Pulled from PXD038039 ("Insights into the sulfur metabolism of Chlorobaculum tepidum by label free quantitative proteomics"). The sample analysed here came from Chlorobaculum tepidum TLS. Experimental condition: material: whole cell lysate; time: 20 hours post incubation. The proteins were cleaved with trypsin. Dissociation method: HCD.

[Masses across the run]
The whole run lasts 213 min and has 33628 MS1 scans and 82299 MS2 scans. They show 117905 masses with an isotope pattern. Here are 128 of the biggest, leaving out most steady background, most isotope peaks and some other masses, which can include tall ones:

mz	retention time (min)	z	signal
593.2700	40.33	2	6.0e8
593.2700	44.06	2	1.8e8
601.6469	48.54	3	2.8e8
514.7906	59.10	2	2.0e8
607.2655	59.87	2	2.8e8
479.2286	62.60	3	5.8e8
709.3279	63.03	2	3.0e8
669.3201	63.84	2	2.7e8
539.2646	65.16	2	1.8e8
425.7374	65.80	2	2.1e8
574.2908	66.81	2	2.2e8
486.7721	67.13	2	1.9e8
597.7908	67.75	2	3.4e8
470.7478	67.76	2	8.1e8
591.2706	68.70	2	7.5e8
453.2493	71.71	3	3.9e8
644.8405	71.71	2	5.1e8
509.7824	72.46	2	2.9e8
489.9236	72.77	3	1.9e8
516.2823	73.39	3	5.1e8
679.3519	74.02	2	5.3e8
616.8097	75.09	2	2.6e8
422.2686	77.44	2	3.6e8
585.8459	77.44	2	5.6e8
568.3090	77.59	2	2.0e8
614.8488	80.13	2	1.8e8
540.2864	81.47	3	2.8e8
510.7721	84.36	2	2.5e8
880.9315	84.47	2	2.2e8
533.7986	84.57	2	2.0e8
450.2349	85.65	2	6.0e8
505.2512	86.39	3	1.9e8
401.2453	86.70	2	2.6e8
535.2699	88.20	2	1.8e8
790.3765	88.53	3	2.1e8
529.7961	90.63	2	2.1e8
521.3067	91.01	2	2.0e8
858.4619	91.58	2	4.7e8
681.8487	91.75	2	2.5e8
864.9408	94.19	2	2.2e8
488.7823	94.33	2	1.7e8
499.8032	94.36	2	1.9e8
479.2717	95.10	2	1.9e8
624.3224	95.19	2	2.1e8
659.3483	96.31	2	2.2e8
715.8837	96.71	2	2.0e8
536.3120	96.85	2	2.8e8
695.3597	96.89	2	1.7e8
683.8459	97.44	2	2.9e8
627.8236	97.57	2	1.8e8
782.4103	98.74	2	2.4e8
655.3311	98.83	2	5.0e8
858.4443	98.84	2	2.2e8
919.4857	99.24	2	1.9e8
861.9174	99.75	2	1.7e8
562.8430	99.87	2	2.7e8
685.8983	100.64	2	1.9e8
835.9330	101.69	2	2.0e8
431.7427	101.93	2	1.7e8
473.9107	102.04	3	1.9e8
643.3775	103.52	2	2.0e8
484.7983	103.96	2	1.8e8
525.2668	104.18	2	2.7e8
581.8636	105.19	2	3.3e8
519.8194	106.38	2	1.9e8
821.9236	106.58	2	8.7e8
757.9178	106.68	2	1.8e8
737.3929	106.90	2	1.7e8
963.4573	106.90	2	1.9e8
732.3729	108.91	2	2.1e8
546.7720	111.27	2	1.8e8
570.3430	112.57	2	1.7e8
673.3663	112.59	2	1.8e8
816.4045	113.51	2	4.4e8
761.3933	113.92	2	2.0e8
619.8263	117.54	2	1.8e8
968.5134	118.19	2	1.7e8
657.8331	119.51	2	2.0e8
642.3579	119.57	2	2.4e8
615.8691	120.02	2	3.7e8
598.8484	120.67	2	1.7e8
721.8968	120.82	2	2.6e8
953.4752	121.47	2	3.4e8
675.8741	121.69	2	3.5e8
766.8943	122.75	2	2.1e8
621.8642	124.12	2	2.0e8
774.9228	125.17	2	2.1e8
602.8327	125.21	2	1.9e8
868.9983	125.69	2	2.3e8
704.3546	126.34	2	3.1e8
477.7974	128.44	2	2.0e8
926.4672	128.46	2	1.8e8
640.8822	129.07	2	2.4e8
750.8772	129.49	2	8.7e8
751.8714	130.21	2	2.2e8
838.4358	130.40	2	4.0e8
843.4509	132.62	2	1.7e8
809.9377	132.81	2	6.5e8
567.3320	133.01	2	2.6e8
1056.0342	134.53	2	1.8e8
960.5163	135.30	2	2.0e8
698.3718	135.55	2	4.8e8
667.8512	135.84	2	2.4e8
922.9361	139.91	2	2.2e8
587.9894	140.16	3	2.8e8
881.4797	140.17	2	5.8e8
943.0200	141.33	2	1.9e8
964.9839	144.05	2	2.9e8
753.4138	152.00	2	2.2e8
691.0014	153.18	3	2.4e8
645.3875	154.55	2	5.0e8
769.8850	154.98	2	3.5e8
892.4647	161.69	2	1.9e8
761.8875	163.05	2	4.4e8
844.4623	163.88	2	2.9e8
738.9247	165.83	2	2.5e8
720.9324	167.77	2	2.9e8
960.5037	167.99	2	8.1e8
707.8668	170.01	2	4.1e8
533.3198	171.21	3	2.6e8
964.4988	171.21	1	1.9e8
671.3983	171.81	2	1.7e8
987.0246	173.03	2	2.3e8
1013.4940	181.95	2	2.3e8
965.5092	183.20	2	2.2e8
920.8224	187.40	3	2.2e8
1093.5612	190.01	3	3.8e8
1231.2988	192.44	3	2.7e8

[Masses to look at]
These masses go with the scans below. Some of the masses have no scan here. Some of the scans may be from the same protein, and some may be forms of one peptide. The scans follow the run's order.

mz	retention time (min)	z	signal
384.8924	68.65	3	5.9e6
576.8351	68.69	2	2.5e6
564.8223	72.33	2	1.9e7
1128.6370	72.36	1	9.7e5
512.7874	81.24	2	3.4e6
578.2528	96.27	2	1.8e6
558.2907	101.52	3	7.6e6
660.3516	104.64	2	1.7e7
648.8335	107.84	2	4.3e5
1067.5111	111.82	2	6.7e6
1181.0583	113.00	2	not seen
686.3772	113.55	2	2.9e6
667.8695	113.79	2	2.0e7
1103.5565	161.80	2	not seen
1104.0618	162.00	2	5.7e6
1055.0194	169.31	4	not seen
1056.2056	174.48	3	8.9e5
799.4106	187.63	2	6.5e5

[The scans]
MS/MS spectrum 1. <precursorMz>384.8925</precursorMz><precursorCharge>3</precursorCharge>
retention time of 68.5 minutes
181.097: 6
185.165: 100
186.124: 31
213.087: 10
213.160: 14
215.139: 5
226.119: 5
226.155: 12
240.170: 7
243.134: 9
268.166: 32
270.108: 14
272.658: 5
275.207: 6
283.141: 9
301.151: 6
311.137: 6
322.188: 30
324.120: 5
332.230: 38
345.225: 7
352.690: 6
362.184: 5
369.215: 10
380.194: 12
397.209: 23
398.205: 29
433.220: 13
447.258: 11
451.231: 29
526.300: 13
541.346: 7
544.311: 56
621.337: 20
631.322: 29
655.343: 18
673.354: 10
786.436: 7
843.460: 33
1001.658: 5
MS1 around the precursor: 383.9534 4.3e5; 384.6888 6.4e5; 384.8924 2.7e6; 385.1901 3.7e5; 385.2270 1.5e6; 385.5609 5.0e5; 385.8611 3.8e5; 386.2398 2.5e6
Annotated peaks: y2 (275.207); y3 (332.230); y4 (447.258); y5 (544.311); y5 2+ (272.658); y6 (673.354); y7 (786.436); y8 (843.460); b2 (213.160); y5-H2O (526.300); y6-H2O (655.343); a2 (185.165); internal GK (186.124); internal PD (213.087); internal LE-CO (215.139); internal LE (243.134); internal IPG (268.166); internal PDG (270.108); internal DGK (301.151); internal PGLE (397.209); internal PDGK (398.205)
Potential peptides: {"VIPGLEPDGKK": 0.99}

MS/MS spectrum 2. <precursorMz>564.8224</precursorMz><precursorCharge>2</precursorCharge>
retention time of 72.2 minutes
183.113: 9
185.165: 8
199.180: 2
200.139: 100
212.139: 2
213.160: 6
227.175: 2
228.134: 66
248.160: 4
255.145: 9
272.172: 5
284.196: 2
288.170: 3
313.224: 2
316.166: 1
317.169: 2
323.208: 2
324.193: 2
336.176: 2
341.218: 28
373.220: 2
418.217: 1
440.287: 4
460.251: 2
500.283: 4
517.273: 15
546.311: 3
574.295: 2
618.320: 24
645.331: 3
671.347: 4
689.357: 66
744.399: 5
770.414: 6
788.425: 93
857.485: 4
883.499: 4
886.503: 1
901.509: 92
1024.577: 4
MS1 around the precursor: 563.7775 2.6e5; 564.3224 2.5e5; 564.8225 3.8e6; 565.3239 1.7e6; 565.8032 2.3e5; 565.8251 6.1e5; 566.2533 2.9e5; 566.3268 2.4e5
Annotated peaks: y2 (272.172); y3 (373.220); y4 (460.251); y5 (517.273); y6 (618.320); y7 (689.357); y8 (788.425); y9 (901.509); b2 (228.134); b3 (341.218); b4 (440.287); y2-NH3 (255.145); y7-H2O (671.347); y7-H2O 2+ (336.176); y8-H2O (770.414); y9-H2O (883.499); b3-H2O (323.208); b3-NH3 (324.193); a2 (200.139); a3 (313.224); internal IV-CO (185.165); internal II-CO (199.180); internal IV (213.160); internal II (227.175); internal IVA (284.196)
Potential peptides: {"NIIVATGSTPR": 0.99}

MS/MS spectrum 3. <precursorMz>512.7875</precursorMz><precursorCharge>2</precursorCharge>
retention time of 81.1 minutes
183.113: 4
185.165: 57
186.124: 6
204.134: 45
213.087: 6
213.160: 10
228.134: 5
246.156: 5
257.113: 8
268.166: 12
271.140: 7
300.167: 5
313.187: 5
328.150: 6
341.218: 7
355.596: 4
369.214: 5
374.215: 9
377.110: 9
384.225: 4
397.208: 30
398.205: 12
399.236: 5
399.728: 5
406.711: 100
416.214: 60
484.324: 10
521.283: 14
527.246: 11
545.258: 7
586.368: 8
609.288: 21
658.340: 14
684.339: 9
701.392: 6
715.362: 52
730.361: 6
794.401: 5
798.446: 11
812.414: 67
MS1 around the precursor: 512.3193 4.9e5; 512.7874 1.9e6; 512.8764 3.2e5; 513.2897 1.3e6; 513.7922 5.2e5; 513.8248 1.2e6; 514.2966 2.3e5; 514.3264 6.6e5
Against scan 1, the neutral mass is about 128.10 Da lighter. Shared peaks include scan 1's b2. Shifted by that mass: that scan's y3 to 204.134 (y2 here), y5 to 416.214 (y4 here), y6 to 545.258 (y5 here), y7 to 658.340 (y6 here), y8 to 715.362 (y7 here).
Annotated peaks: y2 (204.134); y4 (416.214); y5 (545.258); y6 (658.340); y7 (715.362); y8 (812.414); y8 2+ (406.711); b2 (213.160); y2-H2O (186.124); y4-H2O (398.205); y5-H2O (527.246); y8-H2O (794.401); a2 (185.165); internal PD (213.087); internal IPG (268.166); internal PGLE (397.208); internal PGLEPD (609.288)
Potential peptides: {"VIPGLEPDGK": 0.99}

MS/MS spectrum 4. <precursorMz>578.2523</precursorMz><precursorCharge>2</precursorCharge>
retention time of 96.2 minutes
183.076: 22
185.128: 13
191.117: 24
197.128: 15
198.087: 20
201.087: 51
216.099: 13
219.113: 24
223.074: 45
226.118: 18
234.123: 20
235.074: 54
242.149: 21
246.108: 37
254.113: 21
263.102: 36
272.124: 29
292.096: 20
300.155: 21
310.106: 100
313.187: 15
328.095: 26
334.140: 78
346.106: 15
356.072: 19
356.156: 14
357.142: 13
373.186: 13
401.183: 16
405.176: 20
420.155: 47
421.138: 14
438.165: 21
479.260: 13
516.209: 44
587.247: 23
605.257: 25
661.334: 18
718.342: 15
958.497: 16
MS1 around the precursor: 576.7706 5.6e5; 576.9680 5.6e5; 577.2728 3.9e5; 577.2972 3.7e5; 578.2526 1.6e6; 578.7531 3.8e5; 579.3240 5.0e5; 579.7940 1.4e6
Annotated peaks: y2 (223.074); y3 (310.106); y4 (438.165); b2 (201.087); b3 (272.124); b6 (605.257); b7 (718.342); y3-CH4SO (246.108); y3-H2O (292.096); y4-H2O (420.155); y4-NH3 (421.138); b2-H2O (183.076); b3-H2O (254.113); b4-H2O (401.183); b5-H2O (516.209); b6-H2O (587.247); internal AL (185.128); internal AF-CO (191.117); internal QS-H2O (198.087); internal QS (216.099); internal AF (219.113); internal SM(+15.99) (235.074); internal LQ (242.149); internal FD (263.102); internal DAL (300.155); internal ALQ (313.187); internal AFD (334.140); internal AAFD (405.176)
Potential peptides: {"EAAFDALQSM(+15.99)G": 0.99}

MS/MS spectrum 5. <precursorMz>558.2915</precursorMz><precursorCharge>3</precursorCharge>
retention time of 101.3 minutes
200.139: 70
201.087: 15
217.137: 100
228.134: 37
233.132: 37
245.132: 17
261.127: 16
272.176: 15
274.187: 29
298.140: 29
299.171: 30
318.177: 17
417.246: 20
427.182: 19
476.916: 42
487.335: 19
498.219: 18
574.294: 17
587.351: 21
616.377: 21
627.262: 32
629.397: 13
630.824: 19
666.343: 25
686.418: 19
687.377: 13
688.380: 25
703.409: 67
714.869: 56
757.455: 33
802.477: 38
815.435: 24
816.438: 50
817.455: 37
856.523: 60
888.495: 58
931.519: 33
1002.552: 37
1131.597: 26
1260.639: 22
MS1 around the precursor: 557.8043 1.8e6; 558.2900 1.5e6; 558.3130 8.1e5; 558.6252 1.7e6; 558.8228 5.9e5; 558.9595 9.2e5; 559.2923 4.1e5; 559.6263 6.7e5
Annotated peaks: y4 (487.335); y5 (616.377); y6 (703.409); y7 (802.477); y8 (931.519); y9 (1002.552); y10 (1131.597); y11 (1260.639); y11 2+ (630.824); y12 2+ (666.343); y13 2+ (714.869); y13 3+ (476.916); b2 (245.132); y3-NH3 2+ (200.139); a2 (217.137); internal AE (201.087); internal PAE (298.140); internal PAEE (427.182); internal PAEEA (498.219); internal PAEEAE (627.262)
Potential peptides: {"MLPAEEAEVSEALKR": 0.99}

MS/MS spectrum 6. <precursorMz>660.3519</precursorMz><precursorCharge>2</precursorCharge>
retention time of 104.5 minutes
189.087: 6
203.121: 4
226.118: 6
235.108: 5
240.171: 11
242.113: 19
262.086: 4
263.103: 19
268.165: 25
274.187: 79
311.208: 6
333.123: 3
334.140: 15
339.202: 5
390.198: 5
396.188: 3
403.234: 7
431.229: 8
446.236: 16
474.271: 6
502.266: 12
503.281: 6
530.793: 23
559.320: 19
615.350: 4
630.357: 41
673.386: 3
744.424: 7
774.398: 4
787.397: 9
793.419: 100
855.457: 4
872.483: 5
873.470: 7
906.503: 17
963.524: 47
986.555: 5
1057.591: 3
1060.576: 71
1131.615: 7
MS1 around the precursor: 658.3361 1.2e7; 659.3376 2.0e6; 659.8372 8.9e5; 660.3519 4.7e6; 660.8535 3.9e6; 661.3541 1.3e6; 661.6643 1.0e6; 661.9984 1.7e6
Annotated peaks: y2 (274.187); y4 (446.236); y5 (559.320); y6 (630.357); y7 (793.419); y8 (906.503); y9 (963.524); y10 (1060.576); y10 2+ (530.793); y11 (1131.615); b2 (189.087); b3-H2O (242.113); b5-H2O (396.188); internal APG (226.118); internal YA (235.108); internal PGI (268.165); internal APGI (339.202); internal PGIY (431.229); internal PGIYA (502.266); internal PGIYAI (615.350)
Potential peptides: {"TSAPGIYAIGDVR": 0.99}
Probable co-eluting peptide: FDAIQAAVINEK [z=2] - b2 (263.103); b3 (334.140); y3 (390.198); y4 (503.281); y6 (673.386); y7 (744.424); y8 (872.483)

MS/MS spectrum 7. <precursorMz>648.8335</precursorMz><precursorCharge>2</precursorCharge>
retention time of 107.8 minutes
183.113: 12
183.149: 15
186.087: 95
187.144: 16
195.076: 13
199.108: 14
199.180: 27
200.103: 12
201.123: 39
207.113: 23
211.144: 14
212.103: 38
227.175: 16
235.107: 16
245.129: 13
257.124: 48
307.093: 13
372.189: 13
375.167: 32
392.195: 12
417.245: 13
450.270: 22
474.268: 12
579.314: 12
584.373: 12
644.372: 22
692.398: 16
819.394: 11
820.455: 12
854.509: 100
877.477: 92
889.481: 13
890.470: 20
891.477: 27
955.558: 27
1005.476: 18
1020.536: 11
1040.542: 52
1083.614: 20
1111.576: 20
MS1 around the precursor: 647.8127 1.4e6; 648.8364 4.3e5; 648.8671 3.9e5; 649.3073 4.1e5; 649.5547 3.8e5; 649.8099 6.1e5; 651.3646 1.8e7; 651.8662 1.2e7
Annotated peaks: y4 (450.270); y5 (579.314); y6 (692.398); y7 (820.455); y8 (877.477); y9 (1040.542); y10 (1111.576); b2 (186.087); b3 (257.124)
Potential peptides: {"ANAYGQLEGFVK": 0.99}
Probable co-eluting peptide: AAAGATPIAVIEGR [z=2] - y4 (474.268); y6 (644.372); y8 (854.509); y9 (955.558); y11 (1083.614)

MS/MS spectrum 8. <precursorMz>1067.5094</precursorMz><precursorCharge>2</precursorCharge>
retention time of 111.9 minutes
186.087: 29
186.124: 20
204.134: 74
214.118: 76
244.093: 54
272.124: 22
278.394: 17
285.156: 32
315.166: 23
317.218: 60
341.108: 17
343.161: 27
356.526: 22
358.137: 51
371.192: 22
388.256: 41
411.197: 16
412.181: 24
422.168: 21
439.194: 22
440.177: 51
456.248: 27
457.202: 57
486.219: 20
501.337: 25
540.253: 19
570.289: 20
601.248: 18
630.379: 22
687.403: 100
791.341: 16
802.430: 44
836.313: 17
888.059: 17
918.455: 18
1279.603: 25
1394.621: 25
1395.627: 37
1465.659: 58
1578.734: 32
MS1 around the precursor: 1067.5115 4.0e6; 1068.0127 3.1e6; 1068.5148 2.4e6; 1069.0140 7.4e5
Annotated peaks: none
Potential peptides: none found

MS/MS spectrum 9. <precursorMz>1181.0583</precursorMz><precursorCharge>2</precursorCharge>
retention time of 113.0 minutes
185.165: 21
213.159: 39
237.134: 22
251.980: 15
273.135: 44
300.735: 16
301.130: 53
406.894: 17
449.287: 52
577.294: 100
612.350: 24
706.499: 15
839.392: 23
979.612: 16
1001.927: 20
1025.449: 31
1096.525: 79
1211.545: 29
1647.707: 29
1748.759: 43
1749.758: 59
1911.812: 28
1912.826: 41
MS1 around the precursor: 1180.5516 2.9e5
Annotated peaks: y5 (577.294); y7 (839.392); y10 (1096.525); y11 (1211.545); y15 (1647.707); y16 (1748.759); y17 (1911.812); b2 (213.159); b4 (449.287); b5 (612.350); a2 (185.165); internal VH (237.134); internal HY-CO (273.135); internal HY (301.130); y16 M+1 (1749.758); y17 M+1 (1912.826)
Potential peptides: {"VLVHYTGTYDDGTVFDSSVER with an M+1 precursor": 0.90}

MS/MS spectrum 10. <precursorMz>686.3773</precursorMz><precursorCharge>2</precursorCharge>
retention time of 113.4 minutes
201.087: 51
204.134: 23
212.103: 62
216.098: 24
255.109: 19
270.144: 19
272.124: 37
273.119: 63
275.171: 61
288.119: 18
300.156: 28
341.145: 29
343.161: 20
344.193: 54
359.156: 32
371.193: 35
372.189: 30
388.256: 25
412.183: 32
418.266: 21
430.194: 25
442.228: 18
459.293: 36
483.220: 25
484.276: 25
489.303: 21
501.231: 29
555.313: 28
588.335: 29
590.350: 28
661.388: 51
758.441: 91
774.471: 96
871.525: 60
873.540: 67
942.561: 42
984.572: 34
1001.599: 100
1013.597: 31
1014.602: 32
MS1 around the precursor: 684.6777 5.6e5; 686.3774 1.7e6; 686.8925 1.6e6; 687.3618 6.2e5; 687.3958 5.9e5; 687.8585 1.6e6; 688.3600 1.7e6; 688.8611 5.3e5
Annotated peaks: y2 (204.134); y3 (275.171); y4 (388.256); y5 (459.293); y6 (588.335); y8 (758.441); y9 (871.525); y10 (942.561); y11 (1013.597); b4 (359.156); b5 (430.194); b6 (501.231); b3-H2O (212.103); b4-H2O (341.145); b5-H2O (412.183); b6-H2O (483.220); internal AE (201.087); internal AEA (272.124); internal SAE (288.119); internal AVE (300.156); internal AEAA (343.161); internal AVEA (371.193); y11 M+1 (1014.602)
Potential peptides: {"ASAEAAIAVEAIAGK": 0.99}
Probable co-eluting peptide: SGAGVQVLATASALK [z=2] - b3 (216.098); b4 (273.119); b5 (372.189); y4 (418.266); y5 (489.303); y6 (590.350); y7 (661.388); y8 (774.471); y9 (873.540); y10 (1001.599)

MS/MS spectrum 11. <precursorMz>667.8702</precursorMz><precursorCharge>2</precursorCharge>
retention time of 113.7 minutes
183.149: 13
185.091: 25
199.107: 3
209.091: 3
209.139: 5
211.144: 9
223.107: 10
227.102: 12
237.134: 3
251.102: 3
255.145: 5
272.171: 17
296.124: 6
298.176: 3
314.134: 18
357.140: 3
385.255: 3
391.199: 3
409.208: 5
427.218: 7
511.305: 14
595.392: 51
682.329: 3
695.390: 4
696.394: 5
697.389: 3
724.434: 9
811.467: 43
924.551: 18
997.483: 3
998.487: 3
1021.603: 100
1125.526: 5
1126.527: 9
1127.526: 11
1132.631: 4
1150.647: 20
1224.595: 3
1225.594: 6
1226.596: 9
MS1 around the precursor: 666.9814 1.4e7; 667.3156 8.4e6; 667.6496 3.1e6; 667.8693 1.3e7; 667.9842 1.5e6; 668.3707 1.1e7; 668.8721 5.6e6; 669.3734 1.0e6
Annotated peaks: y2 (272.171); y3 (385.255); y5 (595.392); y6 (724.434); y7 (811.467); y8 (924.551); y9 (1021.603); y9 2+ (511.305); y10 (1150.647); b2 (185.091); b3 (314.134); y2-NH3 (255.145); y10-H2O (1132.631); b3-H2O (296.124); internal PL-CO (183.149); internal PE-CO (199.107); internal PE-H2O (209.091); internal PL (211.144); internal PE (227.102); internal PLS (298.176); internal EPLS (427.218)
Potential peptides: {"SPEPLSEPLIPR": 0.99}

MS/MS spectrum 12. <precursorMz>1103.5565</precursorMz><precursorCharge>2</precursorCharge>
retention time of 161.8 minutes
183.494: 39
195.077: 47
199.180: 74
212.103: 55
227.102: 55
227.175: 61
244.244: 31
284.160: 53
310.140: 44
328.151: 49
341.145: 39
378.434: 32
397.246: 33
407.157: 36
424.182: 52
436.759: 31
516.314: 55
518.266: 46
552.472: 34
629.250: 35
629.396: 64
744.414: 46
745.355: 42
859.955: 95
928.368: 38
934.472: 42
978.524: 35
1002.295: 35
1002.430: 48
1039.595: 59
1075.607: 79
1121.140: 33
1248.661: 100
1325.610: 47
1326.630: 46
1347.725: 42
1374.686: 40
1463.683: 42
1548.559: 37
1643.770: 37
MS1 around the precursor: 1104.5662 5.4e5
Annotated peaks: y5 (516.314); y6 (629.396); y9 (978.524); y12 (1248.661); y13 (1347.725); b2 (212.103); b3 (341.145); b7 (745.355); b2-NH3 (195.077); b4-H2O (424.182); b6-NH3 (629.250); internal PET-H2O (310.140); internal PET (328.151)
Potential peptides: {"NPETFGVNVGNVSFDLAQAVK": 0.90}

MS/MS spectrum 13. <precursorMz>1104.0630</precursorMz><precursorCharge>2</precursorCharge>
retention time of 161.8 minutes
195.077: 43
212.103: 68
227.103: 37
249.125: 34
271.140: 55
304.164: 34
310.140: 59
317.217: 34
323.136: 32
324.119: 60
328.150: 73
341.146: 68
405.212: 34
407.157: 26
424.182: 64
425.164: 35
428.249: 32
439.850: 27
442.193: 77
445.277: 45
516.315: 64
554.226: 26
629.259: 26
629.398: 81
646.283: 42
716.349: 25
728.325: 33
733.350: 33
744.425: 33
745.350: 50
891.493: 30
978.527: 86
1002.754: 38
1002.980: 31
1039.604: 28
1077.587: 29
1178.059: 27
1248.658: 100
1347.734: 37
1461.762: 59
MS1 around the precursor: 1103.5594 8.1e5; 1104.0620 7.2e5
Annotated peaks: y3 (317.217); y4 (445.277); y5 (516.315); y6 (629.398); y7 (744.425); y8 (891.493); y9 (978.527); y10 (1077.587); y12 (1248.658); y13 (1347.734); y14 (1461.762); b2 (212.103); b3 (341.146); b4 (442.193); b6 (646.283); b7 (745.350); y4-NH3 (428.249); b2-NH3 (195.077); b3-H2O (323.136); b3-NH3 (324.119); b4-H2O (424.182); b4-NH3 (425.164); b6-NH3 (629.259); b7-NH3 (728.325); internal PE (227.103); internal TF (249.125); internal GVN (271.140); internal FGV (304.164); internal PET-H2O (310.140); internal PET (328.150); internal TFGV (405.212)
Potential peptides: {"NPETFGVNVGNVSFDLAQAVK with an M+1 precursor": 0.99}

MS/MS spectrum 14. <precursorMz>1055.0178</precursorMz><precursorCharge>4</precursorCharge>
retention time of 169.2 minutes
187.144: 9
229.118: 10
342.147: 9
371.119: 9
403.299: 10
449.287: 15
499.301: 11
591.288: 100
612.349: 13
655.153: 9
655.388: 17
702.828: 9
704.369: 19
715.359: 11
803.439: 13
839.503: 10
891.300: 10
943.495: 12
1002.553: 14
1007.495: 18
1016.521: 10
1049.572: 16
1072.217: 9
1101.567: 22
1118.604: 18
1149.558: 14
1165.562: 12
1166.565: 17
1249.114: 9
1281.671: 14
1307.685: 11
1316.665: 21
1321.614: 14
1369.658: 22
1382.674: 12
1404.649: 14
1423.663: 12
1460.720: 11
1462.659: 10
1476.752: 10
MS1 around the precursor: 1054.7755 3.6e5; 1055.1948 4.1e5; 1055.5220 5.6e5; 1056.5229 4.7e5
Annotated peaks: y5 (591.288); y6 (704.369); y7 (803.439); y9 (1007.495); y11 (1165.562); y28 2+ (1476.752); b4 (449.287); b5 (612.349); b10 (1149.558); b12 (1321.614); b25 2+ (1369.658); y9-CH4SO (943.495); y11-CH4SO (1101.567); b9-H2O (1016.521); b13-H2O (1404.649); b13-H2O 2+ (702.828); b27-H2O 2+ (1460.720); internal VE (229.118); y11 M+1 (1166.565)
Potential peptides: {"VLVHYTGTYDDGTVFDSSVERGPLEVTIGTGM(+15.99)VIPGFDR with an M+1 precursor": 0.90}

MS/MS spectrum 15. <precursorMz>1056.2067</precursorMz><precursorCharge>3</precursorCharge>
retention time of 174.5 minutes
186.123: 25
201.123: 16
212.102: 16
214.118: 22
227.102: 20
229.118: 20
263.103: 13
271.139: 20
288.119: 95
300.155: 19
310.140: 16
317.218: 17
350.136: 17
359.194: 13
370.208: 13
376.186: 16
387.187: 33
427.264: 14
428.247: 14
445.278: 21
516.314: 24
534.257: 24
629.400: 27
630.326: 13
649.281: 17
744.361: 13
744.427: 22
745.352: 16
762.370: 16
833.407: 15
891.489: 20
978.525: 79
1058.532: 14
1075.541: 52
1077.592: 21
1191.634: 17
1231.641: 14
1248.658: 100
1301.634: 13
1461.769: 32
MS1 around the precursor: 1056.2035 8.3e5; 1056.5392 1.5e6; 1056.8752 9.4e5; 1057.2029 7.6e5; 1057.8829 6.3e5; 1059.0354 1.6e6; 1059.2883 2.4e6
Relative to scan 12, the neutral mass is about 960.50 Da heavier. Recurring here: scan 12's y5, y6, y9 and y12. Moved by the same mass: scan 12's b3 to 1301.634 (b12 here).
Annotated peaks: y3 (317.218); y4 (445.278); y5 (516.314); y6 (629.400); y7 (744.427); y8 (891.489); y9 (978.525); y10 (1077.592); y11 (1191.634); y12 (1248.658); y14 (1461.769); b3 (288.119); b4 (387.187); b5 (534.257); b6 (649.281); b7 (762.370); b8 (833.407); b10 (1075.541); b12 (1301.634); y4-H2O (427.264); y4-NH3 (428.247); y12-NH3 (1231.641); b7-H2O (744.361); a4 (359.194); internal VN-CO (186.123); internal EV-CO (201.123); internal NP (212.102); internal VN (214.118); internal PE (227.102); internal EV (229.118); internal FD (263.103); internal GVN (271.139); internal AEV (300.155); internal SFD (350.136); internal GVNV (370.208); internal EVF (376.186)
Potential peptides: {"SAEVFDLAKNPETFGVNVGNVSFDLAQAVK": 0.99}

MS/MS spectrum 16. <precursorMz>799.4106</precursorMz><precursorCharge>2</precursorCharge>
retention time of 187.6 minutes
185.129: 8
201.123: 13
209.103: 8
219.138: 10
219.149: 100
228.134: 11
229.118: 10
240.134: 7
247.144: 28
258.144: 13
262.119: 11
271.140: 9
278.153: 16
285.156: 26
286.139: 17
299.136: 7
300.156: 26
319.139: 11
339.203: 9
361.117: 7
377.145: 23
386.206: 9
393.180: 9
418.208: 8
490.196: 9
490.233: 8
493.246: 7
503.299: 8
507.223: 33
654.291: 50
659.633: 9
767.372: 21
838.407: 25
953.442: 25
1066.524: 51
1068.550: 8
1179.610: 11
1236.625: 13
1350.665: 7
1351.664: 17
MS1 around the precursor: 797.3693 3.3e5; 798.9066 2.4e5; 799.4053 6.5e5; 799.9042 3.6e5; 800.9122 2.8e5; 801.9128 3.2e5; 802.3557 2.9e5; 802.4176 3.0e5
Annotated peaks: none
Potential peptides: no confident match
Part of the spectrum fits: FVNGILDAIFNDMK [z=2] - b2 (247.144); y2 (278.153); y3 (393.180); b4 (418.208); y4 (507.223); y5 (654.291); y6 (767.372); y7 (838.407); y8 (953.442); y9 (1066.524); y10 (1179.610); y11 (1236.625); y12 (1350.665)

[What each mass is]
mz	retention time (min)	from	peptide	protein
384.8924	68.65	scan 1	VIPGLEPDGKK	lpd
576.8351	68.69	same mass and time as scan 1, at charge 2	VIPGLEPDGKK	lpd
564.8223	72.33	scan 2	NIIVATGSTPR	lpd
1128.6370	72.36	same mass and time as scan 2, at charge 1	NIIVATGSTPR	lpd
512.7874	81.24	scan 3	VIPGLEPDGK	lpd
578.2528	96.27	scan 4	EAAFDALQSM(+15.99)G	lpd
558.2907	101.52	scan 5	MLPAEEAEVSEALKR	lpd
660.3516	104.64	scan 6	TSAPGIYAIGDVR	lpd
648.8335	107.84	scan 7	ANAYGQLEGFVK	lpd
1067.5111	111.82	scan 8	unassigned	-
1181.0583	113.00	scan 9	VLVHYTGTYDDGTVFDSSVER with an M+1 precursor	Peptidyl-prolyl cis-trans isomerase (Q8KB93)
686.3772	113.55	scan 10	ASAEAAIAVEAIAGK	lpd
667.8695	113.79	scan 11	SPEPLSEPLIPR	lpd
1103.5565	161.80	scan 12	NPETFGVNVGNVSFDLAQAVK	lpd
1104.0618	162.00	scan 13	NPETFGVNVGNVSFDLAQAVK with an M+1 precursor	lpd
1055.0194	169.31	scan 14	VLVHYTGTYDDGTVFDSSVERGPLEVTIGTGM(+15.99)VIPGFDR with an M+1 precursor	Peptidyl-prolyl cis-trans isomerase (Q8KB93)
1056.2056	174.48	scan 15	SAEVFDLAKNPETFGVNVGNVSFDLAQAVK	lpd
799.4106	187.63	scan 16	unassigned	-

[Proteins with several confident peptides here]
- Scans 1, 2, 3, 4, 5, 6, 7, 10, 11, 12, 13 and 15: 11 peptides of Dihydrolipoyl dehydrogenase (lpd, Q8KCW2). These scans cover residues 62-91, 144-165, 214-228, 307-319, 328-354, 392-403 and 459-469 of its 469 residues.
- Scans 9 and 14: 2 peptides of Peptidyl-prolyl cis-trans isomerase (CT1896, Q8KB93). These scans cover residues 10-48 of its 142 residues.